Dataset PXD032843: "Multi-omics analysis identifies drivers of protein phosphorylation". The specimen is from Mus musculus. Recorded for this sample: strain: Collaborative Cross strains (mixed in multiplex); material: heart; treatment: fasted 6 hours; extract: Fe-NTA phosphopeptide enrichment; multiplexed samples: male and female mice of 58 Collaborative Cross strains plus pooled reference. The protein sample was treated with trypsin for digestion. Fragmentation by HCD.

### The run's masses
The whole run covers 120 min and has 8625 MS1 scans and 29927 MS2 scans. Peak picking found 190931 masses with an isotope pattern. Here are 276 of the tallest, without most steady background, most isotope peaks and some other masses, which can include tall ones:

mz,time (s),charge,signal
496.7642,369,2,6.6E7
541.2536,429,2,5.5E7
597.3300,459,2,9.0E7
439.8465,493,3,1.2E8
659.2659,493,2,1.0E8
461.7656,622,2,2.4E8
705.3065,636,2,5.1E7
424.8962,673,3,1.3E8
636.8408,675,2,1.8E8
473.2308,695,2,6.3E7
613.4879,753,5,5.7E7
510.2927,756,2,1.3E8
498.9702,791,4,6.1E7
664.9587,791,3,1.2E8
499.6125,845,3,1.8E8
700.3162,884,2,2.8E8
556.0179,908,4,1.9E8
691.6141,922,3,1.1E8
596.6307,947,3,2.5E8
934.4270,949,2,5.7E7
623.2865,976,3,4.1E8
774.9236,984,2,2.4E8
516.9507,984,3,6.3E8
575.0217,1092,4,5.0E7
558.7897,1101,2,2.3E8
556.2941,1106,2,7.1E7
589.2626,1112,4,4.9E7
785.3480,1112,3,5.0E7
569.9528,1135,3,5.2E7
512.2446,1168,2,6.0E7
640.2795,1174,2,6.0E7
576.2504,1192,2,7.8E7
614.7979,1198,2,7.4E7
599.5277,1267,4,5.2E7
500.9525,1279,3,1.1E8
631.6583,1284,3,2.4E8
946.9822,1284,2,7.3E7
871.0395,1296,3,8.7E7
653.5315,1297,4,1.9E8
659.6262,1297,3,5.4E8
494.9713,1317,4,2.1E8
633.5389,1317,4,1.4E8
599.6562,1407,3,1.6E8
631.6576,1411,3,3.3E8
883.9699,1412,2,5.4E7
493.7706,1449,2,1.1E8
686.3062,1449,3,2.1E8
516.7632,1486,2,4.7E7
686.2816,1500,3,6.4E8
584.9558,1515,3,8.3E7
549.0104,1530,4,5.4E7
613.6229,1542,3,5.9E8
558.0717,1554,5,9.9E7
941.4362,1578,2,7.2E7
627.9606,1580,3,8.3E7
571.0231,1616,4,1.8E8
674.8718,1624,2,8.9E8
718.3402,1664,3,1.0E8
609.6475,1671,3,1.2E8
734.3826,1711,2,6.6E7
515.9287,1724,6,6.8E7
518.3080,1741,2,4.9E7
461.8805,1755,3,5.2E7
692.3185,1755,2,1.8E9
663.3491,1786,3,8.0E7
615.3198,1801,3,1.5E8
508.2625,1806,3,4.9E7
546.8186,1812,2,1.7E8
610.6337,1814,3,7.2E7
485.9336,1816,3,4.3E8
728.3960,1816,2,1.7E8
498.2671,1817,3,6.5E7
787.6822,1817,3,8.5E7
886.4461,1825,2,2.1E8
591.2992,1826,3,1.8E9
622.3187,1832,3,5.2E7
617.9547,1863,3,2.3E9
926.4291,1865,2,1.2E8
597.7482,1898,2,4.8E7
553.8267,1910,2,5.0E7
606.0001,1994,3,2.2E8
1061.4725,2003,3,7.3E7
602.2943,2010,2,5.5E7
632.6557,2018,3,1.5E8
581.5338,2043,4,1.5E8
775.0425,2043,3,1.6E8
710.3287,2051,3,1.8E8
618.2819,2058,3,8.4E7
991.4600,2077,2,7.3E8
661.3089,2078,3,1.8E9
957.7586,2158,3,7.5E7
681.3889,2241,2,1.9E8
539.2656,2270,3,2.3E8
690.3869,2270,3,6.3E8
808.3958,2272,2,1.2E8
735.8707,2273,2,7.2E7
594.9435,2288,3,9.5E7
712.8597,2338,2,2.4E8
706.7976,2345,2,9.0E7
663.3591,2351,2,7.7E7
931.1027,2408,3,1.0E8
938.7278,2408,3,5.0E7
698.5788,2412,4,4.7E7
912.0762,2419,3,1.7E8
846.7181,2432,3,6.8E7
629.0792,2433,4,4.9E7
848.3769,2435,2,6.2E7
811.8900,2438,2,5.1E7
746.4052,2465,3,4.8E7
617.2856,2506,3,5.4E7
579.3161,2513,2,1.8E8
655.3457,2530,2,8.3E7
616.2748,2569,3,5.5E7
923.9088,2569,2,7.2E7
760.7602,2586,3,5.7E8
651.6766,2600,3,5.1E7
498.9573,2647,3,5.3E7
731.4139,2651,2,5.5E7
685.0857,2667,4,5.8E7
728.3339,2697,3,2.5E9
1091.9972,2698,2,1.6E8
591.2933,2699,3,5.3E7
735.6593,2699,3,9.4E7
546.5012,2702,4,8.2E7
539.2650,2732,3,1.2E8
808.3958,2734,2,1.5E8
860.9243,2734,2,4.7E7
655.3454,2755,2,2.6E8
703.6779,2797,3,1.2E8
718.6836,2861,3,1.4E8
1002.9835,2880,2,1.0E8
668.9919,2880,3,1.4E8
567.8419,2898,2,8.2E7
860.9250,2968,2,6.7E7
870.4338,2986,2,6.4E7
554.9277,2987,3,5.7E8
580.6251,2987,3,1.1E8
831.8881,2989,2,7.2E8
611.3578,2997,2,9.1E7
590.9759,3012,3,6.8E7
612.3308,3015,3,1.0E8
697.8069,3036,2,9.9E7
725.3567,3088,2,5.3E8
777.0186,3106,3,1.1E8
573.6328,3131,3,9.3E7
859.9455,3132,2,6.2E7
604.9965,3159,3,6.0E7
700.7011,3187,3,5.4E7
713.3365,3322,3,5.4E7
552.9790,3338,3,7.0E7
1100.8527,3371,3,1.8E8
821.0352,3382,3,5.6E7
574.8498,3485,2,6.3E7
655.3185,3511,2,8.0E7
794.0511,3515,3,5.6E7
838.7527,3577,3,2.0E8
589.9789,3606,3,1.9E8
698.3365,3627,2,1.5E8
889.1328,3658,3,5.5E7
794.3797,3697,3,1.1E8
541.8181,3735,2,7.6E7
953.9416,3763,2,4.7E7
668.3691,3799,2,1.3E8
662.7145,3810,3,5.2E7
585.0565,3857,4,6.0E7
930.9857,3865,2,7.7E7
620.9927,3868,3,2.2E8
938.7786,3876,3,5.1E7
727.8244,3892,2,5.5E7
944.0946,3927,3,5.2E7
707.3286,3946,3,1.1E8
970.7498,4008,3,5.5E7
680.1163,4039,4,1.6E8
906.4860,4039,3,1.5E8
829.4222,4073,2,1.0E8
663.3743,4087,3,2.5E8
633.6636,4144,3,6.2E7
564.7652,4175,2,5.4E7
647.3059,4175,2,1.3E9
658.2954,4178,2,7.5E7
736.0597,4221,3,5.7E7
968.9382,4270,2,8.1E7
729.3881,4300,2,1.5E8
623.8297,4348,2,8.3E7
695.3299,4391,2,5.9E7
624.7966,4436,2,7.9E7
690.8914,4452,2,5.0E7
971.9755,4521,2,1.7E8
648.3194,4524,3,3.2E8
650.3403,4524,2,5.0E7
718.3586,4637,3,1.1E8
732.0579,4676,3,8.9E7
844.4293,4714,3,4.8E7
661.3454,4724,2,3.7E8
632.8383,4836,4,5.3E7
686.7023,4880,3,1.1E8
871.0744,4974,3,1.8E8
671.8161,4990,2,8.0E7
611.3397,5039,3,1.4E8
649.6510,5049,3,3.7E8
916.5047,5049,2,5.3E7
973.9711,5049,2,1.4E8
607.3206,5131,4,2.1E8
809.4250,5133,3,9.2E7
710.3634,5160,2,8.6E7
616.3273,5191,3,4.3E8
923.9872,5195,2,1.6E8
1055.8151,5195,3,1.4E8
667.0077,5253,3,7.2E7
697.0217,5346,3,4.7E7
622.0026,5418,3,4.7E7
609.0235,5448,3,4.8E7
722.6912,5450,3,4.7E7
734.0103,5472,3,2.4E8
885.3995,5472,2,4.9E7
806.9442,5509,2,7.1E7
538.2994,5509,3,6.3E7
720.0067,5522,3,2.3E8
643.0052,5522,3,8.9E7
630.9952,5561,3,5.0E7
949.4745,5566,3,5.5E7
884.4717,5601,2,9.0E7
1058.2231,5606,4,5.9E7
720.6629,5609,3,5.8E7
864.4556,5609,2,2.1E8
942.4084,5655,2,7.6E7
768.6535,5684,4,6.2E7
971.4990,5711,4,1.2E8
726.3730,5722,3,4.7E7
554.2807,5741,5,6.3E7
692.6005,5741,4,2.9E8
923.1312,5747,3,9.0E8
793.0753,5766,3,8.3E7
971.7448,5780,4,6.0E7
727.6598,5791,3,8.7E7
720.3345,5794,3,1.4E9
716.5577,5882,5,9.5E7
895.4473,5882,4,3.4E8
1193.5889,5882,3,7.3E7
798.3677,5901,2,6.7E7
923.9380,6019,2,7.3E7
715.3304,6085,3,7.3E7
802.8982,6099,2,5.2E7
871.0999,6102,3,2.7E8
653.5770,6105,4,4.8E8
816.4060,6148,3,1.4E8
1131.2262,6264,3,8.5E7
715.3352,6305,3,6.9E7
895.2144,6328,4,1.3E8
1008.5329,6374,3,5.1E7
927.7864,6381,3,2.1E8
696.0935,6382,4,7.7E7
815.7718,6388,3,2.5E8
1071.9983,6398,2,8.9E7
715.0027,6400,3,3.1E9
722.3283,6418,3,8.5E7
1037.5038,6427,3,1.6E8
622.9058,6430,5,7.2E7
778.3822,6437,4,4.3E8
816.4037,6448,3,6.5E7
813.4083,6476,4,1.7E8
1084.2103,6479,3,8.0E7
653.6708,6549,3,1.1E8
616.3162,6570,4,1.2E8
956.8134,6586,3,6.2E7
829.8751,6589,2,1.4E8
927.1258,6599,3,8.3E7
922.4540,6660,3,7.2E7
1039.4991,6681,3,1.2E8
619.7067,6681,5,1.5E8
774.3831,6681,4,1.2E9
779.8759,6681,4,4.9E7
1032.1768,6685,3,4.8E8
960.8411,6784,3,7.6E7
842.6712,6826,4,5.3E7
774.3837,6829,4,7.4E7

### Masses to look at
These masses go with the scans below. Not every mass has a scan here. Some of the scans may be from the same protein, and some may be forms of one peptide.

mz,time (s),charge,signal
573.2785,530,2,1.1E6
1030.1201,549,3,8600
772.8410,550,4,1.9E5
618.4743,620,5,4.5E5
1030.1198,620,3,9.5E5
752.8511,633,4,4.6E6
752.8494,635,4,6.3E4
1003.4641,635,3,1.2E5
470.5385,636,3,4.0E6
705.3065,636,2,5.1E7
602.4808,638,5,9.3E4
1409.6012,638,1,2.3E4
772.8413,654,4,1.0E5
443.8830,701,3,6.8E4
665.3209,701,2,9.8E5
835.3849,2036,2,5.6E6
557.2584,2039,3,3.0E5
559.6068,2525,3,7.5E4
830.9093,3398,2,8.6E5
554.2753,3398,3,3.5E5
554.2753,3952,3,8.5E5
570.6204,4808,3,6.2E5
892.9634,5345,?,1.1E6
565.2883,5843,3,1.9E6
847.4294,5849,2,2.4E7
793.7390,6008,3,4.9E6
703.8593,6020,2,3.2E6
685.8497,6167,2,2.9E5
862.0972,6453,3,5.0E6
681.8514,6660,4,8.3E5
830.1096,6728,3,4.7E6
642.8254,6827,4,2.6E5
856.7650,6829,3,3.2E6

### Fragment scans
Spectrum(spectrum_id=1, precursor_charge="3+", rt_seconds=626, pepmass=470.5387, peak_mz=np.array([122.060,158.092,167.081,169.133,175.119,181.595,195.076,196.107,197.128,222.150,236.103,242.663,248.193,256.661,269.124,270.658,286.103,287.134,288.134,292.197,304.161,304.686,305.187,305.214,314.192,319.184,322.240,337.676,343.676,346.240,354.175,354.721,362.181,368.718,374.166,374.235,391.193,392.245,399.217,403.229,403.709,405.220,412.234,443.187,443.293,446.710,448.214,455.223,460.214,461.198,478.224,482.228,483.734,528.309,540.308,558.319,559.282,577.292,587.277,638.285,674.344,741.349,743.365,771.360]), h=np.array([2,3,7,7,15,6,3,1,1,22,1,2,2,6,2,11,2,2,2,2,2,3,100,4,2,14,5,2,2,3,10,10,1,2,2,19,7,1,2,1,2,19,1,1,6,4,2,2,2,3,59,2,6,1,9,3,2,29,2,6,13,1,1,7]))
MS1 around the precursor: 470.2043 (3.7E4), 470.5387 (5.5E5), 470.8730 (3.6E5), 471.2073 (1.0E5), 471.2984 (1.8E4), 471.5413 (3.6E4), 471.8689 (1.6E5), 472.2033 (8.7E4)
Explained peaks:
m/z 158.092: y(1)-NH3
m/z 175.119: y(1)
m/z 287.134: y(2)-NH3
m/z 304.161: y(2)
m/z 305.214: tag ion
m/z 337.676: y(6)^2
m/z 374.166: y(3)-NH3
m/z 391.193: y(3)
m/z 460.214: y(4)-H2O
m/z 461.198: y(4)-NH3
m/z 478.224: y(4)
m/z 559.282: y(5)-H2O
m/z 577.292: y(5)
m/z 638.285: b(3)-H3PO4
m/z 674.344: y(6)
m/z 743.365: y(7)-H3PO4
Plausible peptides: {"(tmtpro)-S(ph)PS(ph)PVSSER": 0.99}
From: Titin (Ttn, A2ASS6)

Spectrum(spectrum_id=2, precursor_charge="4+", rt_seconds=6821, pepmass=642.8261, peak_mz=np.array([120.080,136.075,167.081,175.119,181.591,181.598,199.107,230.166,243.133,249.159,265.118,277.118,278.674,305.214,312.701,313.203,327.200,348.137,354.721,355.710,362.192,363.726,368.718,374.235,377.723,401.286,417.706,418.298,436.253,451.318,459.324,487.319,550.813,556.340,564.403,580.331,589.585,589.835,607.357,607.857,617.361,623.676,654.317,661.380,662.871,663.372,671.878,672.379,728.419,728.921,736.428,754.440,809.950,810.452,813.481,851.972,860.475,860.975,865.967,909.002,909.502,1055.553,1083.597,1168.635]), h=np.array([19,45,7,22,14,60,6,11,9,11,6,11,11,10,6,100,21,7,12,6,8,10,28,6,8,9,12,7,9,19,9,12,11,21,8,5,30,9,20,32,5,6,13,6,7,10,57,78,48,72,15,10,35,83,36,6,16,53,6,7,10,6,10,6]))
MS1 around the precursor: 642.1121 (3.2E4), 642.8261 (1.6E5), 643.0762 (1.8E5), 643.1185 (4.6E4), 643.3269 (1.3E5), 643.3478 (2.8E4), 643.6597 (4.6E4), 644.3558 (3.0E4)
Explained peaks:
m/z 136.075: Y immonium
m/z 175.119: y(1)
m/z 305.214: tag ion
m/z 401.286: y(3)
m/z 487.319: b(2)-H3PO4
m/z 550.813: y(9)^2
m/z 607.357: y(10)^2
m/z 617.361: y(5)
m/z 654.317: b(3)-H3PO4
m/z 662.871: y(11)-H2O^2
m/z 663.372: y(11)-H2O^2+i
m/z 671.878: y(11)^2
m/z 672.379: y(11)^2+i
m/z 728.419: y(12)^2
m/z 728.921: y(12)^2+i
m/z 809.950: y(13)^2
m/z 813.481: y(7)
m/z 860.475: y(14)^2
m/z 909.002: y(15)^2
m/z 909.502: y(15)^2+i
m/z 1083.597: y(9)-NH3
Plausible peptides: {"(tmtpro)-S(ph)LS(ph)PTYIELMRPVSELIR": 0.99}
From: Titin (Ttn, A2ASS6)

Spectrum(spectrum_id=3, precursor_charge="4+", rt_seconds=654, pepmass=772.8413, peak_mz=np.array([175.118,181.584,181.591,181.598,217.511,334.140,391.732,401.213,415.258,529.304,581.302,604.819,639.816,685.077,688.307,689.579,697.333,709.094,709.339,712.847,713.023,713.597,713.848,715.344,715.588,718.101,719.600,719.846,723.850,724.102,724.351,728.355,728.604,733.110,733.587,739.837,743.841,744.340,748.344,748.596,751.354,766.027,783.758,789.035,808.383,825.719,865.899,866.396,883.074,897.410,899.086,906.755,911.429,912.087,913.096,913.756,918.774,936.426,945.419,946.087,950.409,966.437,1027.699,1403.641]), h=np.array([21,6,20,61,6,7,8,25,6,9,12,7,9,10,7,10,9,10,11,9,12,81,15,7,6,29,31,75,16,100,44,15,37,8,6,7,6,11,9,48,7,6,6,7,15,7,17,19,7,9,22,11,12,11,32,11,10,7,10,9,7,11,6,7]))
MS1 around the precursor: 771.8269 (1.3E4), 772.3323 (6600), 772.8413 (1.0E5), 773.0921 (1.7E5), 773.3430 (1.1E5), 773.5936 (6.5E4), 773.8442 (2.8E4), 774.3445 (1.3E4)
Explained peaks:
m/z 175.118: y(1)
m/z 391.732: b(4)^2
m/z 401.213: y(3)
m/z 529.304: b(2)
m/z 581.302: y(5)-H3PO4
m/z 604.819: b(8)^2
m/z 688.307: y(11)-H3PO4^2
m/z 748.344: precursor-H3PO4^4
m/z 808.383: b(11)^2
m/z 865.899: b(12)^2
m/z 866.396: b(12)^2+i
Plausible peptides: {"(tmtpro)-SHPRPAEEYEDDAERRS(ph)PT(ph)PER": 0.90}
From: Titin (Ttn, A2ASS6)

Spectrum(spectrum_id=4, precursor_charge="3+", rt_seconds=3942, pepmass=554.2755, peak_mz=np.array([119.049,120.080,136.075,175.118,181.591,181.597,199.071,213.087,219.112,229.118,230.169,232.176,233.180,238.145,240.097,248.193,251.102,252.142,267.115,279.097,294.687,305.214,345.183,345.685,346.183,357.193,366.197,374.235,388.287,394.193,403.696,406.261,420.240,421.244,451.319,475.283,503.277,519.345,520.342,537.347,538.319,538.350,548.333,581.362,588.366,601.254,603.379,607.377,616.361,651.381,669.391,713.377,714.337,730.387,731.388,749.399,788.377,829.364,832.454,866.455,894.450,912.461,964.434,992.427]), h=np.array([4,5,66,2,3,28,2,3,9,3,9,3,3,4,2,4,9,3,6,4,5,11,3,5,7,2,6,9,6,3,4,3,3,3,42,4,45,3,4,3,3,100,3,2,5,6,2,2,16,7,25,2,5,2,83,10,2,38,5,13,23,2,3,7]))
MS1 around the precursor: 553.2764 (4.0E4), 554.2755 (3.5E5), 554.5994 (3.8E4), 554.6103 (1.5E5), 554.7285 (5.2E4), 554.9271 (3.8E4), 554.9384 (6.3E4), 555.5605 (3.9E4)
Explained peaks:
m/z 136.075: Y immonium
m/z 229.118: internal-LD
m/z 251.102: internal-DY-CO
m/z 279.097: internal-DY
m/z 305.214: tag ion
m/z 451.319: y(1)
m/z 503.277: b(2)-H3PO4
m/z 520.342: y(2)-H2O
m/z 538.350: y(2)
m/z 601.254: b(2)
m/z 616.361: b(3)-H3PO4
m/z 651.381: y(3)-H2O
m/z 669.391: y(3)
m/z 714.337: b(3)
m/z 731.388: b(4)-H3PO4
m/z 829.364: b(4)
m/z 832.454: y(4)
m/z 894.450: b(5)-H3PO4
m/z 964.434: a(5)
m/z 992.427: b(5)
Plausible peptides: {"(tmtpro)-S(ph)ELDYMSK(tmtpro)": 0.99}
From: Titin (Ttn, A2ASS6)

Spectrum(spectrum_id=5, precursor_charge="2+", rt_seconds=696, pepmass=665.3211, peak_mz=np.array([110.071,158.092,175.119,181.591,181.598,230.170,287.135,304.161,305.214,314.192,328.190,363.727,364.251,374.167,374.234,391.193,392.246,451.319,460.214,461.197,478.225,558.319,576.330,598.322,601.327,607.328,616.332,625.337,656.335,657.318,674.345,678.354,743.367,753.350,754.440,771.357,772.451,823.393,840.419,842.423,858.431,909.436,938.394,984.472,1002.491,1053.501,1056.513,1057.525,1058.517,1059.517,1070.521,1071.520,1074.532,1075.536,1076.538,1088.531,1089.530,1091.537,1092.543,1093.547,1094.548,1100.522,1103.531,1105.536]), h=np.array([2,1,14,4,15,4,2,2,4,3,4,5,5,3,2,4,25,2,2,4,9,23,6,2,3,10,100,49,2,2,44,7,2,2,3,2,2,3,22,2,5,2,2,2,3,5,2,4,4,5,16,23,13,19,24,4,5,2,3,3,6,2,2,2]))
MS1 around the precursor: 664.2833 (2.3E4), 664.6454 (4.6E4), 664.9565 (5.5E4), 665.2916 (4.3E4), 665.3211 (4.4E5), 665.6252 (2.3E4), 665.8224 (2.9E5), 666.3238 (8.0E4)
Against scan 1, this peptide measures about 79.97 Da lighter. Recurring here: that scan's y(1), y(2), y(3), y(4) and y(6).
Explained peaks:
m/z 158.092: y(1)-NH3
m/z 175.119: y(1)
m/z 287.135: y(2)-NH3
m/z 304.161: y(2)
m/z 305.214: tag ion
m/z 364.251: a(1)
m/z 374.167: y(3)-NH3
m/z 391.193: y(3)
m/z 392.246: b(1)
m/z 460.214: y(4)-H2O
m/z 461.197: y(4)-NH3
m/z 478.225: y(4)
m/z 558.319: b(3)-H3PO4
m/z 616.332: precursor-H3PO4^2
m/z 656.335: y(6)-H2O
m/z 657.318: y(6)-NH3
m/z 674.345: y(6)
m/z 743.367: y(7)-H3PO4
m/z 753.350: b(4)
m/z 754.440: b(5)-H3PO4
m/z 840.419: y(8)-H3PO4
m/z 938.394: y(8)
Plausible peptides: {"(tmtpro)-SPS(ph)PVSSER": 0.99}
From: Titin (Ttn, A2ASS6)

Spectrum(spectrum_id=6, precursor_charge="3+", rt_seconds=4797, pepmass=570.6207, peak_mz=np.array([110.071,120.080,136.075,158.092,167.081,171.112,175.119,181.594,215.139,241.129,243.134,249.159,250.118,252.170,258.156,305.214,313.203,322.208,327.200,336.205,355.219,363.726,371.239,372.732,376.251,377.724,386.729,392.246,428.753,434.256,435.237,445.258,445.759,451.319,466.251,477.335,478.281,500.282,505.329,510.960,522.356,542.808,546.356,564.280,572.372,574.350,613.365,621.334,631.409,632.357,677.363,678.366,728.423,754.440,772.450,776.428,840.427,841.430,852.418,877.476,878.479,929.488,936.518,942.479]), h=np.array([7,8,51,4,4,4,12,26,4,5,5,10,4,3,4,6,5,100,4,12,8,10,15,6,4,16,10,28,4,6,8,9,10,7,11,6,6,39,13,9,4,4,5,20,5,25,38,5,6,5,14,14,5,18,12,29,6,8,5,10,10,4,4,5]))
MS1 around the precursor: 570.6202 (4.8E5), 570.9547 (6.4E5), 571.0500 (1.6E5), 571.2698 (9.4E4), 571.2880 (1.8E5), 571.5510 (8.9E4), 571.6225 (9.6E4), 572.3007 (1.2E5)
Explained peaks:
m/z 136.075: Y immonium
m/z 158.092: y(1)-NH3
m/z 175.119: y(1)
m/z 258.156: y(2)-CH4SO
m/z 305.214: tag ion
m/z 371.239: y(3)-CH4SO
m/z 392.246: b(1)
m/z 435.237: y(3)
m/z 477.335: a(2)
m/z 500.282: y(4)-CH4SO
m/z 505.329: b(2)
m/z 564.280: y(4)
m/z 574.350: b(3)-H3PO4
m/z 613.365: y(5)-CH4SO
m/z 677.363: y(5)
m/z 772.450: b(5)-H3PO4
m/z 776.428: y(6)-CH4SO
m/z 840.427: y(6)
m/z 852.418: b(5)-H2O
m/z 877.476: y(7)-CH4SO
m/z 878.479: y(7)-CH4SO+i
Plausible peptides: {"(tmtpro)-SLS(ph)PTYIELM(ox)R": 0.99}
From: Titin (Ttn, A2ASS6)

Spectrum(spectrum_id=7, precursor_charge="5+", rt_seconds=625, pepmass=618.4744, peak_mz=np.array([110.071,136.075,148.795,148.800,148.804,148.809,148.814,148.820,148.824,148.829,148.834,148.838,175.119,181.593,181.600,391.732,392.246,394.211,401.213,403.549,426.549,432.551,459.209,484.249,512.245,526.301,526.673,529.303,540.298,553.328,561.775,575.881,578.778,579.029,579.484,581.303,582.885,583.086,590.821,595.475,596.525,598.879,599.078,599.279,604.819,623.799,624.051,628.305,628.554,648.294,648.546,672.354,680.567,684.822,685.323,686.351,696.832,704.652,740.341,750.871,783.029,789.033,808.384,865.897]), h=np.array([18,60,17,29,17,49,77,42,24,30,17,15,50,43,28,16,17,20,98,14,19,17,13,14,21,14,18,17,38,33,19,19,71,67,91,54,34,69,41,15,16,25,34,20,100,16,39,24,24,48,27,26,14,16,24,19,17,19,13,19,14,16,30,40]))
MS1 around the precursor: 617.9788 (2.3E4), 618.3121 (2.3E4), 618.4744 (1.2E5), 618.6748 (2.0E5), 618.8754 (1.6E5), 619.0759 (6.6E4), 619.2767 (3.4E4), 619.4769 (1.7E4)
The same neutral mass as scan 3, at another charge and at about the same time. Recurring here: scan 3's b(2), b(4)^2, b(8)^2, b(11)^2, b(12)^2, y(1) and y(3).
Explained peaks:
m/z 110.071: H immonium
m/z 136.075: Y immonium
m/z 175.119: y(1)
m/z 391.732: b(4)^2
m/z 392.246: b(1)
m/z 401.213: y(3)
m/z 403.549: b(8)^3
m/z 484.249: y(4)-H3PO4
m/z 529.303: b(2)
m/z 540.298: b(7)^2
m/z 581.303: y(5)-H3PO4
m/z 598.879: precursor-H3PO4^5
m/z 599.078: precursor-H3PO4^5+i
m/z 599.279: precursor-H3PO4^5+2i
m/z 604.819: b(8)^2
m/z 686.351: b(9)^2
m/z 750.871: b(10)^2
m/z 808.384: b(11)^2
m/z 865.897: b(12)^2
Plausible peptides: {"(tmtpro)-SHPRPAEEYEDDAERRS(ph)PT(ph)PER": 0.99}
From: Titin (Ttn, A2ASS6)

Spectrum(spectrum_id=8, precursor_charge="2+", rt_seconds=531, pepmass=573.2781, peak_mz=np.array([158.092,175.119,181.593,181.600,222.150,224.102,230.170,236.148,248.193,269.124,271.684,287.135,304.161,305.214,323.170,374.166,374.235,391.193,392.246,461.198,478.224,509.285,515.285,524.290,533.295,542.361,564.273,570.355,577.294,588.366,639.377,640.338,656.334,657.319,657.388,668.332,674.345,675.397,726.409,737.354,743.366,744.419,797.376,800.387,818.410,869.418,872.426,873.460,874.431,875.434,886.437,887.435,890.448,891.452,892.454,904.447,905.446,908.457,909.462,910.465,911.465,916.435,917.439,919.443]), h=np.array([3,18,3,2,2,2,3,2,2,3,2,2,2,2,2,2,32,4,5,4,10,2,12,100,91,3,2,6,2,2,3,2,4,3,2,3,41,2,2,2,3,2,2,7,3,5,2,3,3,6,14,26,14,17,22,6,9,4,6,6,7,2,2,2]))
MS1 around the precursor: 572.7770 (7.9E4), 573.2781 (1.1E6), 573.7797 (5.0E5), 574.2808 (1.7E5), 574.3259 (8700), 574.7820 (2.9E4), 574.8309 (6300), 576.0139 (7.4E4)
Compared with scan 5, the neutral mass is about 184.09 Da lighter. Recurring here: scan 5's y(1), y(2), y(3), y(4) and y(6).
Explained peaks:
m/z 158.092: y(1)-NH3
m/z 175.119: y(1)
m/z 287.135: y(2)-NH3
m/z 304.161: y(2)
m/z 305.214: tag ion
m/z 374.166: y(3)-NH3
m/z 391.193: y(3)
m/z 461.198: y(4)-NH3
m/z 478.224: y(4)
m/z 524.290: precursor-H3PO4^2
m/z 564.273: precursor-H2O^2
m/z 570.355: b(3)-H3PO4
m/z 577.294: y(5)
m/z 640.338: a(3)
m/z 656.334: y(6)-H2O
m/z 657.319: y(6)-NH3
m/z 657.388: b(4)-H3PO4
m/z 668.332: b(3)
m/z 674.345: y(6)
m/z 737.354: b(4)-H2O
m/z 744.419: b(5)-H3PO4
m/z 873.460: b(6)-H3PO4
Plausible peptides: {"(tmtpro)-S(ph)PVSSER": 0.99}
From: Titin (Ttn, A2ASS6)

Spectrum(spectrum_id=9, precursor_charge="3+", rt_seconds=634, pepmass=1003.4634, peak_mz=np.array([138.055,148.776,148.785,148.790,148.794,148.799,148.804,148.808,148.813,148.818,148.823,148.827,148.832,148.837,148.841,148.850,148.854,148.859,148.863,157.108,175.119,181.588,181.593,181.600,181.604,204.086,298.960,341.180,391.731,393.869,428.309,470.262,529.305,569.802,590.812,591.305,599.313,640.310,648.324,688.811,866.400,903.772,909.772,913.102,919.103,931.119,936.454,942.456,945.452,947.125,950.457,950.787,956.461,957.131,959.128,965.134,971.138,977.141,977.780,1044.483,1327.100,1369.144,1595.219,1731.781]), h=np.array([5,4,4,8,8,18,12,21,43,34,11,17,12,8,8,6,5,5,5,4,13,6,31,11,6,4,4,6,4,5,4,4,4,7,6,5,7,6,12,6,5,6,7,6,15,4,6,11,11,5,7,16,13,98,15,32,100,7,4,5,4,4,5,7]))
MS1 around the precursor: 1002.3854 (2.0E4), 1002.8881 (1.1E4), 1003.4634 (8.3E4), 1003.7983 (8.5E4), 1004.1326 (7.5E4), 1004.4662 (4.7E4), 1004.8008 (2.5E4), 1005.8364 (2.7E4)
Against scan 7, this peptide measures about 79.97 Da lighter. Shared peaks include that scan's b(2), b(4)^2 and y(1).
Explained peaks:
m/z 157.108: y(1)-H2O
m/z 175.119: y(1)
m/z 391.731: b(4)^2
m/z 529.305: b(2)
m/z 590.812: y(10)-H3PO4^2
m/z 599.313: y(5)
m/z 648.324: y(11)-H3PO4^2
m/z 688.811: y(11)-NH3^2
Plausible peptides: {"(tmtpro)-SHPRPAEEYEDDAERRS(ph)PTPER": 0.85}
From: Titin (Ttn, A2ASS6)

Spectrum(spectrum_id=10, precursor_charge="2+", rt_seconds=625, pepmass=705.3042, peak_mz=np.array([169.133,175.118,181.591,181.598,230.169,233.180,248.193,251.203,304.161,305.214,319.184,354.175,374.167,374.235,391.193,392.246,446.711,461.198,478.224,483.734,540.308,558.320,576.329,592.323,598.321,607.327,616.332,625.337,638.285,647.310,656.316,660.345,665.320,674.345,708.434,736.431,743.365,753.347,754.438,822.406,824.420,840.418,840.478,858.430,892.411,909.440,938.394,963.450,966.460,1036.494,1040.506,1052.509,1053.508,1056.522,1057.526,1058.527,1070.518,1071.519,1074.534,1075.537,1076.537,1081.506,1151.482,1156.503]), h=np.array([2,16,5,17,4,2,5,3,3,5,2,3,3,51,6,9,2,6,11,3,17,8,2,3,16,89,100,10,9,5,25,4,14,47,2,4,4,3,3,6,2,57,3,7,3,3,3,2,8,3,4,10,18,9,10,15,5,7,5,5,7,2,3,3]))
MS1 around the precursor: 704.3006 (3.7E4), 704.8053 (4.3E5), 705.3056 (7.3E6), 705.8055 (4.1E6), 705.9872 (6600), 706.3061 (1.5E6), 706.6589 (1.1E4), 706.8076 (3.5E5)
The same neutral mass as scan 1, in a different charge state and at about the same time. The peaks in common include that scan's y(1), y(2), y(3), y(4) and y(6).
Explained peaks:
m/z 175.118: y(1)
m/z 304.161: y(2)
m/z 305.214: tag ion
m/z 374.167: y(3)-NH3
m/z 391.193: y(3)
m/z 461.198: y(4)-NH3
m/z 478.224: y(4)
m/z 638.285: b(3)-H3PO4
m/z 656.316: precursor-H3PO4^2
m/z 674.345: y(6)
m/z 743.365: y(7)-H3PO4
m/z 840.418: y(8)-H3PO4
m/z 938.394: y(8)
Plausible peptides: {"(tmtpro)-S(ph)PS(ph)PVSSER": 0.99}
From: Titin (Ttn, A2ASS6)

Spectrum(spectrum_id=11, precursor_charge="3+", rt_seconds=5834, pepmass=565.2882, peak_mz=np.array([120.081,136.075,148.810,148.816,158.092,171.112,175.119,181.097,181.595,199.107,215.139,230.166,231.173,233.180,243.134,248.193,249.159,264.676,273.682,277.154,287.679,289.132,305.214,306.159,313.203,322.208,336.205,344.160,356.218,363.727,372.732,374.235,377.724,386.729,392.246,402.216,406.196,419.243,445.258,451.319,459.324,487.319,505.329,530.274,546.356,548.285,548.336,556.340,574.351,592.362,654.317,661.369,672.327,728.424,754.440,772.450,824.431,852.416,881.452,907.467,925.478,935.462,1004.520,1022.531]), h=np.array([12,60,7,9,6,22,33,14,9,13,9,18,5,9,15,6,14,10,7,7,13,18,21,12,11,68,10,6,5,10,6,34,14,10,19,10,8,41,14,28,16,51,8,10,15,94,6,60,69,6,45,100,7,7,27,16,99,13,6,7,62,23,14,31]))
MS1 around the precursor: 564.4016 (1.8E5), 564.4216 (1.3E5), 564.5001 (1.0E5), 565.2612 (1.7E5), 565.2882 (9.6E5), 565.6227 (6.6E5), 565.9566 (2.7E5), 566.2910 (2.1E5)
Compared with scan 6, this peptide measures about 16.00 Da lighter. The peaks in common include scan 6's b(1), b(2) and y(1). Shifted by that mass: that scan's y(3) to 419.243, y(4) to 548.285, y(5) to 661.369, y(6) to 824.431.
Explained peaks:
m/z 136.075: Y immonium
m/z 158.092: y(1)-NH3
m/z 171.112: internal-PT-CO
m/z 175.119: y(1)
m/z 181.097: internal-PT-H2O
m/z 199.107: internal-PT
m/z 215.139: internal-IE-CO
m/z 243.134: internal-IE
m/z 249.159: internal-YI-CO
m/z 277.154: internal-YI
m/z 289.132: y(2)-NH3
m/z 305.214: tag ion
m/z 306.159: y(2)
m/z 356.218: internal-IEL
m/z 392.246: b(1)
m/z 402.216: y(3)-NH3
m/z 406.196: internal-YIE
m/z 419.243: y(3)
m/z 487.319: b(2)-H2O
m/z 505.329: b(2)
m/z 530.274: y(4)-H2O
m/z 548.285: y(4)
m/z 574.351: b(3)-H3PO4
m/z 654.317: b(3)-H2O
m/z 661.369: y(5)
m/z 672.327: b(3)
m/z 772.450: b(5)-H3PO4
m/z 824.431: y(6)
m/z 852.416: b(5)-H2O
m/z 907.467: y(7)-H2O
m/z 925.478: y(7)
m/z 1004.520: y(8)-H2O
m/z 1022.531: y(8)
Plausible peptides: {"(tmtpro)-SLS(ph)PTYIELMR": 0.90, "(tmtpro)-S(ph)LSPTYIELMR": 0.10}
From: Titin (Ttn, A2ASS6)

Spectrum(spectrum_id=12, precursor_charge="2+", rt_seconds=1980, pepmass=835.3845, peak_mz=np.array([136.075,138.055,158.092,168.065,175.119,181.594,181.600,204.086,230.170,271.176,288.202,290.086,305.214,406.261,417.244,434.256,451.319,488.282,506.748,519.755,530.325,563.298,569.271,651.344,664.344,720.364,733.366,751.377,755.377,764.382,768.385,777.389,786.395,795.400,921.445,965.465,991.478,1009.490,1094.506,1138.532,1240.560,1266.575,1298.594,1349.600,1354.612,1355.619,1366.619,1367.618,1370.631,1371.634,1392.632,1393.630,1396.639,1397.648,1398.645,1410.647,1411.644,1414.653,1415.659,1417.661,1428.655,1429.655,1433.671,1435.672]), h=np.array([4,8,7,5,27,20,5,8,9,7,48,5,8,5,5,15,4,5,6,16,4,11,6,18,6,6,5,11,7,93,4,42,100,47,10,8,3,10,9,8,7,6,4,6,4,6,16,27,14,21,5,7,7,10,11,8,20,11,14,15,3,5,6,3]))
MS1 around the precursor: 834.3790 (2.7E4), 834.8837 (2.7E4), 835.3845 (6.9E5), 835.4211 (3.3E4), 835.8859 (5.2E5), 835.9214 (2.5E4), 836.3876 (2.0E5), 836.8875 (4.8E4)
Explained peaks:
m/z 136.075: Y immonium
m/z 158.092: y(1)-NH3
m/z 175.119: y(1)
m/z 271.176: y(2)-NH3
m/z 288.202: y(2)
m/z 305.214: tag ion
m/z 406.261: a(1)
m/z 417.244: y(3)
m/z 434.256: b(1)
m/z 488.282: y(4)
m/z 563.298: b(2)
m/z 651.344: y(5)
m/z 664.344: b(3)
m/z 720.364: y(6)-H3PO4
m/z 733.366: b(4)-H2O
m/z 751.377: b(4)
m/z 786.395: precursor-H3PO4^2
m/z 921.445: b(6)-H3PO4
m/z 1009.490: y(9)-H3PO4
m/z 1138.532: y(10)-H3PO4
Plausible peptides: {"(tmtpro)-EETSTS(ph)YAELR": 0.95}
From: Titin (Ttn, A2ASS6)

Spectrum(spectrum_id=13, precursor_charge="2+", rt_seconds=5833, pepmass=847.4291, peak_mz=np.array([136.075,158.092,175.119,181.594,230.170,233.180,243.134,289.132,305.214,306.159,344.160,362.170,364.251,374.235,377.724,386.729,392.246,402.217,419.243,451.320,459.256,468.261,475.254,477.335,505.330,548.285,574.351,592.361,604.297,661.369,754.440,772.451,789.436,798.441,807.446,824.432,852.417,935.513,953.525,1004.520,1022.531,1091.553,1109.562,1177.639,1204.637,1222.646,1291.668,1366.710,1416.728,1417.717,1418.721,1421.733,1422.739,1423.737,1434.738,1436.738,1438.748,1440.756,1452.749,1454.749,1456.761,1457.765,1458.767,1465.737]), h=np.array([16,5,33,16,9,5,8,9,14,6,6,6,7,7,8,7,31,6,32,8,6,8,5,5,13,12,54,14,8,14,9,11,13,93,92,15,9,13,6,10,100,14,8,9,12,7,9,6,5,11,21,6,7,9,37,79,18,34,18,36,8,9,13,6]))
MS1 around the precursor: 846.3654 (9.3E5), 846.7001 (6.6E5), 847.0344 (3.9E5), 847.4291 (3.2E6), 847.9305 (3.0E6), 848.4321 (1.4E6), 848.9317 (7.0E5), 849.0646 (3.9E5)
The same neutral mass as scan 11, at another charge and at about the same time. The peaks in common include scan 11's b(2), y(1), y(2), y(3), y(4), y(5), y(6) and y(8).
Explained peaks:
m/z 136.075: Y immonium
m/z 158.092: y(1)-NH3
m/z 175.119: y(1)
m/z 243.134: internal-IE
m/z 289.132: y(2)-NH3
m/z 305.214: tag ion
m/z 306.159: y(2)
m/z 344.160: internal-PTY-H2O
m/z 362.170: internal-PTY
m/z 364.251: a(1)
m/z 392.246: b(1)
m/z 402.217: y(3)-NH3
m/z 419.243: y(3)
m/z 475.254: internal-PTYI
m/z 477.335: a(2)
m/z 505.330: b(2)
m/z 548.285: y(4)
m/z 574.351: b(3)-H3PO4
m/z 604.297: internal-PTYIE
m/z 661.369: y(5)
m/z 772.451: b(5)-H3PO4
m/z 798.441: precursor-H3PO4^2
m/z 824.432: y(6)
m/z 852.417: b(5)-H2O
m/z 935.513: b(6)-H3PO4
m/z 1004.520: y(8)-H2O
m/z 1022.531: y(8)
m/z 1091.553: y(9)-H3PO4
m/z 1177.639: b(8)-H3PO4
m/z 1204.637: y(10)-H3PO4
Plausible peptides: {"(tmtpro)-SLS(ph)PTYIELMR": 0.98}
From: Titin (Ttn, A2ASS6)

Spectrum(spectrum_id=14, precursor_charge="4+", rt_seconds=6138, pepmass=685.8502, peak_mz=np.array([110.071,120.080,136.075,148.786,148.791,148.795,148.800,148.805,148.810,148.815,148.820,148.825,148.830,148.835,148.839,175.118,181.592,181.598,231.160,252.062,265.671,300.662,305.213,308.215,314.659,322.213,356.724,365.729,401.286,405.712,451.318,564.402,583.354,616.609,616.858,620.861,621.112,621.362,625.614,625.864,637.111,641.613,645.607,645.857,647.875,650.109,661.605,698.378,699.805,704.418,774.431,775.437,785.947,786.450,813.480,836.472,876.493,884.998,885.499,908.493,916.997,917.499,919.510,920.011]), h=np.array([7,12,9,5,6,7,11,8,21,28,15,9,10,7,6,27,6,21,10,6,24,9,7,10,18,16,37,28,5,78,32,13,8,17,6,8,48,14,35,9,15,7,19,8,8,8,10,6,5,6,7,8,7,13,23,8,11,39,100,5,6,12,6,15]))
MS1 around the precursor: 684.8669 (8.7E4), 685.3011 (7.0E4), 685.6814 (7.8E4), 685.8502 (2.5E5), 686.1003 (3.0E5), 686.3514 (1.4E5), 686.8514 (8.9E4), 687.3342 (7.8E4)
Compared with scan 2, this peptide measures about 172.10 Da heavier. The peaks in common include scan 2's y(1), y(3) and y(7).
Explained peaks:
m/z 136.075: Y immonium
m/z 175.118: y(1)
m/z 231.160: b(1)^2
m/z 305.213: tag ion
m/z 314.659: b(2)^2
m/z 322.213: b(3)-H3PO4^2
m/z 401.286: y(3)
m/z 405.712: b(4)-H3PO4^2
m/z 813.480: y(7)
m/z 884.998: y(15)-CH4SO^2
m/z 916.997: y(15)^2
Plausible peptides: {"(tmtpro)-RS(ph)LS(ph)PTYIELM(ox)RPVSELIR": 0.85}
From: Titin (Ttn, A2ASS6)

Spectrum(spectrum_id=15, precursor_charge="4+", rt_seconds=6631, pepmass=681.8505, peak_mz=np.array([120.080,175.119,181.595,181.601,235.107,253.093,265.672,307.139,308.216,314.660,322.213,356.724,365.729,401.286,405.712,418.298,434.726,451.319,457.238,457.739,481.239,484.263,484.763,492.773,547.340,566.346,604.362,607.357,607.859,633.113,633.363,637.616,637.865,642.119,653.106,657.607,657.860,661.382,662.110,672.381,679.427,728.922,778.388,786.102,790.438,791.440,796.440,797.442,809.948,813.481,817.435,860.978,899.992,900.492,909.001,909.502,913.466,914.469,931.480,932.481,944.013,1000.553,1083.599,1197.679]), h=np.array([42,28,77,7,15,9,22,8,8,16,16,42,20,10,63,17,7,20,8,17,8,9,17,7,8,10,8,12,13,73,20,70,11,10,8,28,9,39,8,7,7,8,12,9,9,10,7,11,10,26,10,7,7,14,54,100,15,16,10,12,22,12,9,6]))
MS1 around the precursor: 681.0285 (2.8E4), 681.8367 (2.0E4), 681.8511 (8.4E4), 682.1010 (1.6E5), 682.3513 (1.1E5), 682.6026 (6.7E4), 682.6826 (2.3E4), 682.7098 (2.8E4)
Relative to scan 14, the neutral mass is about 16.00 Da lighter. Shared peaks include scan 14's b(2)^2, y(1), y(3) and y(7). Shifted by that mass, divided by the ion's charge: that scan's y(15)^2 to 909.001.
Explained peaks:
m/z 175.119: y(1)
m/z 314.660: b(2)^2
m/z 322.213: b(3)-H3PO4^2
m/z 401.286: y(3)
m/z 405.712: b(4)-H3PO4^2
m/z 607.357: y(10)^2
m/z 607.859: y(10)^2+i
m/z 809.948: y(13)^2
m/z 813.481: y(7)
m/z 899.992: y(15)-H2O^2
m/z 900.492: y(15)-NH3^2
m/z 909.001: y(15)^2
m/z 909.502: y(15)^2+i
m/z 1083.599: y(9)-NH3
Plausible peptides: {"(tmtpro)-RS(ph)LS(ph)PTYIELMRPVSELIR": 0.98}
From: Titin (Ttn, A2ASS6)

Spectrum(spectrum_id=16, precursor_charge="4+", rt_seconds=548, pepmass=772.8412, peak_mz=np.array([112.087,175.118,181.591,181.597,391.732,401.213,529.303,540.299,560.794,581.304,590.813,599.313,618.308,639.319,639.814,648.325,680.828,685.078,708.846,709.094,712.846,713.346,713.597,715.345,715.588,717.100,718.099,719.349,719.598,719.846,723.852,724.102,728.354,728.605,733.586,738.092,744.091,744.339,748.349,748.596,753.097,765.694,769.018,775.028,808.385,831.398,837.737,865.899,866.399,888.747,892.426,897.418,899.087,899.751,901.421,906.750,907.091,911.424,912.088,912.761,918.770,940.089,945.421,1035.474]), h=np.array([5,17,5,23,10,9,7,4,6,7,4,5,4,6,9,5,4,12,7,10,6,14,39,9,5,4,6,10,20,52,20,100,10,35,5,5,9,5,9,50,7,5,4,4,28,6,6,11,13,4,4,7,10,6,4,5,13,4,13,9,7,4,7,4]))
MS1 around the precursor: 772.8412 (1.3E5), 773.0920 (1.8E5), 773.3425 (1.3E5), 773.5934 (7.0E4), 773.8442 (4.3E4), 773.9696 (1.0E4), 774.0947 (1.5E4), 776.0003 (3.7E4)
Same neutral mass as scan 7, in a different charge state. Recurring here: scan 7's b(2), b(4)^2, b(7)^2, b(11)^2, b(12)^2, y(1) and y(3).
Explained peaks:
m/z 112.087: R-NH3 immonium
m/z 175.118: y(1)
m/z 391.732: b(4)^2
m/z 401.213: y(3)
m/z 529.303: b(2)
m/z 540.299: b(7)^2
m/z 581.304: y(5)-H3PO4
m/z 808.385: b(11)^2
m/z 865.899: b(12)^2
m/z 866.399: b(12)^2+i
m/z 901.421: b(13)^2
m/z 1035.474: b(15)-NH3^2
Plausible peptides: {"(tmtpro)-SHPRPAEEYEDDAERRS(ph)PT(ph)PER": 0.85, "(tmtpro)-SHPRPAEEY(ph)EDDAERRS(ph)PTPER": 0.15}
From: Titin (Ttn, A2ASS6)

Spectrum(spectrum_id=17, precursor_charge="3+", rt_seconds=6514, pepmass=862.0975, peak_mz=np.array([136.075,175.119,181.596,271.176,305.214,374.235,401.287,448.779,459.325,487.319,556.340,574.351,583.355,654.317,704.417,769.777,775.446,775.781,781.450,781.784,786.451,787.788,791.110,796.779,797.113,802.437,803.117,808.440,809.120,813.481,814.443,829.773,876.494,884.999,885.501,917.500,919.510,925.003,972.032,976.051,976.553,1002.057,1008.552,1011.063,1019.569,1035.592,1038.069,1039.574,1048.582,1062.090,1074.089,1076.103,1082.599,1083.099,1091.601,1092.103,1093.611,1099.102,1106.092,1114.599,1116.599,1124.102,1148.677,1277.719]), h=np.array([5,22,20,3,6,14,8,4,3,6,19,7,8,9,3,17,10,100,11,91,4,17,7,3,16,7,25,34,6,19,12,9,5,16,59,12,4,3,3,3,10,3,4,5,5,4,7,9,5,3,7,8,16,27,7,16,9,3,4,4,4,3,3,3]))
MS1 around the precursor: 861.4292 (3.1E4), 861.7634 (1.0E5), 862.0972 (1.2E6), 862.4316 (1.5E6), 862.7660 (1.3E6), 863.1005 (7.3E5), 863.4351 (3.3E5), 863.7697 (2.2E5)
Relative to scan 2, the neutral mass is about 16.00 Da heavier. The peaks in common include scan 2's y(1), y(3) and y(7).
Explained peaks:
m/z 136.075: Y immonium
m/z 175.119: y(1)
m/z 271.176: y(2)-NH3
m/z 305.214: tag ion
m/z 401.287: y(3)
m/z 487.319: b(2)-H3PO4
m/z 574.351: b(3)-H3PO4
m/z 654.317: b(3)-H2O
m/z 813.481: y(7)
m/z 1116.599: y(9)
Plausible peptides: {"(tmtpro)-S(ph)LSPTY(ph)IELM(ox)RPVSELIR": 0.55, "(tmtpro)-S(ph)LSPT(ph)YIELM(ox)RPVSELIR": 0.15, "(tmtpro)-S(ph)LS(ph)PTYIELM(ox)RPVSELIR": 0.10}
From: Titin (Ttn, A2ASS6)

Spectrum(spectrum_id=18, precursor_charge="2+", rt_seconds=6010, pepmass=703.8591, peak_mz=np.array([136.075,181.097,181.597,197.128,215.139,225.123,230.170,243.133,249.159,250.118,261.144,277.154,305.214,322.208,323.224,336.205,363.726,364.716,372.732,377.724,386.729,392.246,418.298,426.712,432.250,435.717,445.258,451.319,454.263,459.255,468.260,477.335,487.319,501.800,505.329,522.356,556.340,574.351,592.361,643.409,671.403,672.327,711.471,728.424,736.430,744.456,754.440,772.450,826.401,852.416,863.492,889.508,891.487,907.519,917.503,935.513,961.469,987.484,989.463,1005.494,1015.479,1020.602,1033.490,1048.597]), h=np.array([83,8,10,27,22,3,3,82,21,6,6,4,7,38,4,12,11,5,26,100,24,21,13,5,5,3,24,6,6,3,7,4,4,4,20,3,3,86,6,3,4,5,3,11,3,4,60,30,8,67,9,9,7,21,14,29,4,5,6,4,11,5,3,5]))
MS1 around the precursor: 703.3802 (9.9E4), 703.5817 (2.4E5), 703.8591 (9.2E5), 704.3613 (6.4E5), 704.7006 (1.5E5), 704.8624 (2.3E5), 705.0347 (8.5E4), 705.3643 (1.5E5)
Against scan 11, this peptide measures about 287.14 Da lighter. The peaks in common include scan 11's b(1), b(2) and b(3). Moved by the same mass: scan 11's y(4) to 261.144 (y(2) here).
Explained peaks:
m/z 136.075: Y immonium
m/z 243.133: y(2)-H2O
m/z 249.159: internal-YI-CO
m/z 261.144: y(2)
m/z 277.154: internal-YI
m/z 305.214: tag ion
m/z 392.246: b(1)
m/z 477.335: a(2)
m/z 487.319: b(2)-H2O
m/z 505.329: b(2)
m/z 574.351: b(3)-H3PO4
m/z 671.403: b(4)-H3PO4
m/z 672.327: b(3)
m/z 772.450: b(5)-H3PO4
m/z 852.416: b(5)-H2O
m/z 917.503: y(8)-H3PO4
m/z 935.513: b(6)-H3PO4
m/z 1005.494: a(6)
m/z 1015.479: y(8)
m/z 1033.490: b(6)
m/z 1048.597: b(7)-H3PO4
Plausible peptides: {"(tmtpro)-SLS(ph)PTYIEL": 0.99}
From: Titin (Ttn, A2ASS6)

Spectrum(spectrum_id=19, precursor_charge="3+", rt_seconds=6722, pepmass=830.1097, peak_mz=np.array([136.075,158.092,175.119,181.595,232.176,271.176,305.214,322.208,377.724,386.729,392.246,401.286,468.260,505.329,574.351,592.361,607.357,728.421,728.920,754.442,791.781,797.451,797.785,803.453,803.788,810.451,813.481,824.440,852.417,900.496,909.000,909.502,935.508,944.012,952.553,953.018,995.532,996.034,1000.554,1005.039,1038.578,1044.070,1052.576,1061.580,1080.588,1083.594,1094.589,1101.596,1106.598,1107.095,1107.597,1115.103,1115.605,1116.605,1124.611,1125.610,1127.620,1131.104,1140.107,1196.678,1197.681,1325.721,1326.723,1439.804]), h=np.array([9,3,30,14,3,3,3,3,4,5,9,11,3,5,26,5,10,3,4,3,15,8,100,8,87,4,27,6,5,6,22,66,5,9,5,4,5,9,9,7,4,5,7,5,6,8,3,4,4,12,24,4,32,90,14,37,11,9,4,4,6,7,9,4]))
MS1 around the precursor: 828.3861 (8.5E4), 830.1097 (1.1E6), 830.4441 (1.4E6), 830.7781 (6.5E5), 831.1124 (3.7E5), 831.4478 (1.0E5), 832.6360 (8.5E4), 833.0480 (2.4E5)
Against scan 2, the neutral mass is about 79.97 Da lighter. Recurring here: that scan's y(1), y(3), y(7), y(10)^2, y(12)^2 and y(15)^2.
Explained peaks:
m/z 136.075: Y immonium
m/z 158.092: y(1)-NH3
m/z 175.119: y(1)
m/z 271.176: y(2)-NH3
m/z 305.214: tag ion
m/z 392.246: b(1)
m/z 401.286: y(3)
m/z 505.329: b(2)
m/z 574.351: b(3)-H3PO4
m/z 607.357: y(10)^2
m/z 728.421: y(12)^2
m/z 728.920: y(12)^2+i
m/z 797.451: precursor-H3PO4^3
m/z 813.481: y(7)
m/z 824.440: precursor-NH3^3
m/z 852.417: b(5)-H2O
m/z 900.496: y(15)-NH3^2
m/z 909.000: y(15)^2
m/z 935.508: b(6)-H3PO4
m/z 952.553: y(8)-NH3
m/z 995.532: b(15)-H3PO4^2
m/z 996.034: b(15)-H3PO4^2+i
m/z 1083.594: y(9)-NH3
m/z 1196.678: y(10)-NH3
m/z 1197.681: y(10)-NH3+i
m/z 1325.721: y(11)-NH3
m/z 1326.723: y(11)-NH3+i
Plausible peptides: {"(tmtpro)-SLS(ph)PTYIELMRPVSELIR": 0.85}
From: Titin (Ttn, A2ASS6)

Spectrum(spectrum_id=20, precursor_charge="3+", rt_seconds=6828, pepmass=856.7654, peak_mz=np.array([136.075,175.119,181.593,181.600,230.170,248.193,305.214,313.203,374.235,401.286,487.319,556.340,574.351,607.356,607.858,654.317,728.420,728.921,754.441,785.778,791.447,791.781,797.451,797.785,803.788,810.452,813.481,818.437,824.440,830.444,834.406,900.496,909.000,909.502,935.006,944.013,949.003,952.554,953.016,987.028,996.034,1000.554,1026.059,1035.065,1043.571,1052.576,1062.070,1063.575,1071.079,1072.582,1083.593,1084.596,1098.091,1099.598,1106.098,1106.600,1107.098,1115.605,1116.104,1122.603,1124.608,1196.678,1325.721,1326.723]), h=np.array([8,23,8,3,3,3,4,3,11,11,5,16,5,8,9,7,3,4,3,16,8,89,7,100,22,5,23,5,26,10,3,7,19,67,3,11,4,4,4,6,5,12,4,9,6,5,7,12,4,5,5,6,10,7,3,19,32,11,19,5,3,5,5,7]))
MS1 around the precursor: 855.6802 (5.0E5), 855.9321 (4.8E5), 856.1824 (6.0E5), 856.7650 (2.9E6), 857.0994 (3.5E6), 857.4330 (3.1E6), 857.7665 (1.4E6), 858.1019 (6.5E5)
Same neutral mass as scan 2, at another charge and at about the same time. Shared peaks include that scan's y(1), y(3), y(7), y(10)^2, y(12)^2 and y(15)^2.
Explained peaks:
m/z 136.075: Y immonium
m/z 175.119: y(1)
m/z 305.214: tag ion
m/z 401.286: y(3)
m/z 487.319: b(2)-H3PO4
m/z 607.356: y(10)^2
m/z 607.858: y(10)^2+i
m/z 654.317: b(3)-H3PO4
m/z 728.420: y(12)^2
m/z 728.921: y(12)^2+i
m/z 813.481: y(7)
m/z 900.496: y(15)-NH3^2
m/z 909.000: y(15)^2
m/z 952.554: y(8)-NH3
m/z 1083.593: y(9)-NH3
m/z 1084.596: y(9)-NH3+i
m/z 1196.678: y(10)-NH3
m/z 1325.721: y(11)-NH3
m/z 1326.723: y(11)-NH3+i
Plausible peptides: {"(tmtpro)-S(ph)LS(ph)PTYIELMRPVSELIR": 0.75, "(tmtpro)-S(ph)LSPTY(ph)IELMRPVSELIR": 0.10}
From: Titin (Ttn, A2ASS6)

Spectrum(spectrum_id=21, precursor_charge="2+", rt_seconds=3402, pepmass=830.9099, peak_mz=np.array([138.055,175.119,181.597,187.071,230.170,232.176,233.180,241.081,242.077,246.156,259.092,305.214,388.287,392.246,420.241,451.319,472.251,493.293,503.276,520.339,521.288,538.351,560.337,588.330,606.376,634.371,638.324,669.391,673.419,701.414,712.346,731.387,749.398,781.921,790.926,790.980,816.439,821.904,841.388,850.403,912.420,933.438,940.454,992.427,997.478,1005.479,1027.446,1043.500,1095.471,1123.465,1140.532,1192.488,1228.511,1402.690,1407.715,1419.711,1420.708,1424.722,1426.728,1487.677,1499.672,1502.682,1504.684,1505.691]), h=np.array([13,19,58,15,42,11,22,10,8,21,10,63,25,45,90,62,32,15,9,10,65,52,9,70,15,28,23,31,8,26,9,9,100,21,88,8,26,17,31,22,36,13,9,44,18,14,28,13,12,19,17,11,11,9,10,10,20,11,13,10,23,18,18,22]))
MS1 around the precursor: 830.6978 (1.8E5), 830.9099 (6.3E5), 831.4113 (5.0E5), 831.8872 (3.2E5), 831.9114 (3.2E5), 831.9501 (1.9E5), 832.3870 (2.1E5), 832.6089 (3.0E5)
Same neutral mass as scan 4, in a different charge state, but 9 min earlier. A modification may sit on another residue here, which would move the fragments between the two sites. Shared peaks include scan 4's b(5), y(1), y(2) and y(3).
Explained peaks:
m/z 305.214: tag ion
m/z 392.246: b(1)
m/z 451.319: y(1)
m/z 493.293: a(2)
m/z 503.276: b(2)-H2O
m/z 520.339: y(2)-H2O
m/z 521.288: b(2)
m/z 538.351: y(2)
m/z 606.376: a(3)
m/z 634.371: b(3)
m/z 669.391: y(3)
m/z 731.387: b(4)-H2O
m/z 749.398: b(4)
m/z 781.921: precursor-H3PO4^2
m/z 821.904: precursor-H2O^2
m/z 912.420: y(4)
m/z 992.427: b(5)
m/z 1027.446: y(5)
m/z 1095.471: a(6)
m/z 1123.465: b(6)
m/z 1140.532: y(6)
m/z 1192.488: b(7)-H2O
Plausible peptides: {"(tmtpro)-SELDY(ph)MSK(tmtpro)": 0.99}
From: Titin (Ttn, A2ASS6)

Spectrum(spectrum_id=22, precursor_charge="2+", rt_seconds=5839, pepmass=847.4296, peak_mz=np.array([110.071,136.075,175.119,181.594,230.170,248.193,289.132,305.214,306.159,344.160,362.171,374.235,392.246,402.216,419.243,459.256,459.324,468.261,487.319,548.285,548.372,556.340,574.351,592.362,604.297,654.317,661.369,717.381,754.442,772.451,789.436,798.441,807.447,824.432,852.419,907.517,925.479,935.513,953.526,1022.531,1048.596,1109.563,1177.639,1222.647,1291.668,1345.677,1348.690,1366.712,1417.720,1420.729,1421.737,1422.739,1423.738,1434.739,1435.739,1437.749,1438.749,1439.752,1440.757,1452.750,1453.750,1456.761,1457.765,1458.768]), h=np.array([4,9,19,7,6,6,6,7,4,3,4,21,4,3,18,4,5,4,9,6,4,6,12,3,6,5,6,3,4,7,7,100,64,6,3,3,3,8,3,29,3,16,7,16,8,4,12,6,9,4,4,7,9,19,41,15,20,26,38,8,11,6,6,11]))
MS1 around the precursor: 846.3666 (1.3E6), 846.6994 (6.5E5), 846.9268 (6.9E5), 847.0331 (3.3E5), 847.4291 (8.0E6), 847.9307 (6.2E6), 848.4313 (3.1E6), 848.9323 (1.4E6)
Same precursor as scan 13 and at about the same time. A modification may sit on another residue here, which would move the fragments between the two sites. Shared peaks include that scan's y(1), y(2), y(3), y(4), y(5), y(6) and y(8).
Explained peaks:
m/z 136.075: Y immonium
m/z 175.119: y(1)
m/z 289.132: y(2)-NH3
m/z 305.214: tag ion
m/z 306.159: y(2)
m/z 344.160: internal-PTY-H2O
m/z 362.171: internal-PTY
m/z 402.216: y(3)-NH3
m/z 419.243: y(3)
m/z 487.319: b(2)-H3PO4
m/z 548.285: y(4)
m/z 574.351: b(3)-H3PO4
m/z 604.297: internal-PTYIE
m/z 654.317: b(3)-H2O
m/z 661.369: y(5)
m/z 717.381: internal-PTYIEL
m/z 772.451: b(5)-H3PO4
m/z 798.441: precursor-H3PO4^2
m/z 824.432: y(6)
m/z 852.419: b(5)-H2O
m/z 925.479: y(7)
m/z 935.513: b(6)-H3PO4
m/z 1022.531: y(8)
m/z 1048.596: b(7)-H3PO4
m/z 1109.563: y(9)
m/z 1177.639: b(8)-H3PO4
m/z 1222.647: y(10)
Plausible peptides: {"(tmtpro)-S(ph)LSPTYIELMR": 0.99}
From: Titin (Ttn, A2ASS6)

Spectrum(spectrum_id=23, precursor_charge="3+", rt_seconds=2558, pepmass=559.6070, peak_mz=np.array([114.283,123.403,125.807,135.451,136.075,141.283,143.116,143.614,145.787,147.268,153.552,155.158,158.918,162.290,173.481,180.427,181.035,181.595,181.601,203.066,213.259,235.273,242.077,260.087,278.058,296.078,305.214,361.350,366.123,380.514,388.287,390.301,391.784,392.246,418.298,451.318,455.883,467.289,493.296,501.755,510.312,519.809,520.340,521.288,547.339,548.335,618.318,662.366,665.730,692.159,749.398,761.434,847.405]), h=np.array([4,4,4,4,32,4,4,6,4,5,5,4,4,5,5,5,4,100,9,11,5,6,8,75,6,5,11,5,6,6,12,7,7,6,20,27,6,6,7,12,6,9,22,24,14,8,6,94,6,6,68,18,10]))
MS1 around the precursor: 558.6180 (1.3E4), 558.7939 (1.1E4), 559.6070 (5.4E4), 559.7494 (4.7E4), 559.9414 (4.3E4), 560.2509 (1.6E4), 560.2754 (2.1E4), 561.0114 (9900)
Relative to scan 21, this peptide measures about 15.99 Da heavier. Recurring here: scan 21's b(1), b(2), b(4) and y(1).
Explained peaks:
m/z 136.075: Y immonium
m/z 305.214: tag ion
m/z 392.246: b(1)
m/z 451.318: y(1)
m/z 493.296: a(2)
m/z 520.340: y(2)-H3PO4
m/z 521.288: b(2)
m/z 618.318: y(2)
m/z 749.398: b(4)
Plausible peptides: {"(tmtpro)-SELDYM(ox)S(ph)K(tmtpro)": 0.99}
From: Titin (Ttn, A2ASS6)

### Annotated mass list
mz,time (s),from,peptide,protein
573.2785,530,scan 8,(tmtpro)-S(ph)PVSSER,Ttn
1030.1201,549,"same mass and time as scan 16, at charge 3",(tmtpro)-SHPRPAEEYEDDAERRS(ph)PT(ph)PER (site uncertain),Ttn
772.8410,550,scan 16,(tmtpro)-SHPRPAEEYEDDAERRS(ph)PT(ph)PER (site uncertain),Ttn
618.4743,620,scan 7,(tmtpro)-SHPRPAEEYEDDAERRS(ph)PT(ph)PER,Ttn
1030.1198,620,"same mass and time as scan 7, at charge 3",(tmtpro)-SHPRPAEEYEDDAERRS(ph)PT(ph)PER,Ttn
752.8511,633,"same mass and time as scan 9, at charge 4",(tmtpro)-SHPRPAEEYEDDAERRS(ph)PTPER,Ttn
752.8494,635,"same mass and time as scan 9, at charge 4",(tmtpro)-SHPRPAEEYEDDAERRS(ph)PTPER,Ttn
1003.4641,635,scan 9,(tmtpro)-SHPRPAEEYEDDAERRS(ph)PTPER,Ttn
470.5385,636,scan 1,(tmtpro)-S(ph)PS(ph)PVSSER,Ttn
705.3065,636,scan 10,(tmtpro)-S(ph)PS(ph)PVSSER,Ttn
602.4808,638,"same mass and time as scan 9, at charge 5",(tmtpro)-SHPRPAEEYEDDAERRS(ph)PTPER,Ttn
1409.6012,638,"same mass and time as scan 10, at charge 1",(tmtpro)-S(ph)PS(ph)PVSSER,Ttn
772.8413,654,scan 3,(tmtpro)-SHPRPAEEYEDDAERRS(ph)PT(ph)PER,Ttn
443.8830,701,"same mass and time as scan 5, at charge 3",(tmtpro)-SPS(ph)PVSSER,Ttn
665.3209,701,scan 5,(tmtpro)-SPS(ph)PVSSER,Ttn
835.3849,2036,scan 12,(tmtpro)-EETSTS(ph)YAELR,Ttn
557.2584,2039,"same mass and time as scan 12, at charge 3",(tmtpro)-EETSTS(ph)YAELR,Ttn
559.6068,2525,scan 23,(tmtpro)-SELDYM(ox)S(ph)K(tmtpro),Ttn
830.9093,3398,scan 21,(tmtpro)-SELDY(ph)MSK(tmtpro),Ttn
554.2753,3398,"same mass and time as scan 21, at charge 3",(tmtpro)-SELDY(ph)MSK(tmtpro),Ttn
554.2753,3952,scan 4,(tmtpro)-S(ph)ELDYMSK(tmtpro),Ttn
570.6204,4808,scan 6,(tmtpro)-SLS(ph)PTYIELM(ox)R,Ttn
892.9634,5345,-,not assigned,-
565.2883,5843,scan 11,(tmtpro)-SLS(ph)PTYIELMR (site uncertain),Ttn
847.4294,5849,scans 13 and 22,(tmtpro)-S(ph)LSPTYIELMR,Ttn
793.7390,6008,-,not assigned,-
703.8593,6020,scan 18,(tmtpro)-SLS(ph)PTYIEL,Ttn
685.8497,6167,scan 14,(tmtpro)-RS(ph)LS(ph)PTYIELM(ox)RPVSELIR,Ttn
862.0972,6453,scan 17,(tmtpro)-S(ph)LSPTY(ph)IELM(ox)RPVSELIR (site uncertain),Ttn
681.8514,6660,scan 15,(tmtpro)-RS(ph)LS(ph)PTYIELMRPVSELIR,Ttn
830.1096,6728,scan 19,(tmtpro)-SLS(ph)PTYIELMRPVSELIR,Ttn
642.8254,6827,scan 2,(tmtpro)-S(ph)LS(ph)PTYIELMRPVSELIR,Ttn
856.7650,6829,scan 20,(tmtpro)-S(ph)LS(ph)PTYIELMRPVSELIR (site uncertain),Ttn

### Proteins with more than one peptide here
- Scans 1, 2, 3, 4, 5, 6, 7, 8, 9, 10, 11, 12, 13, 14, 15, 16, 17, 18, 19, 20, 21, 22 and 23: 9 peptides of Titin (Ttn, A2ASS6). These scans cover residues 33958-33968, 34009-34016, 34062-34102 and 34107-34115 of its 35213 residues.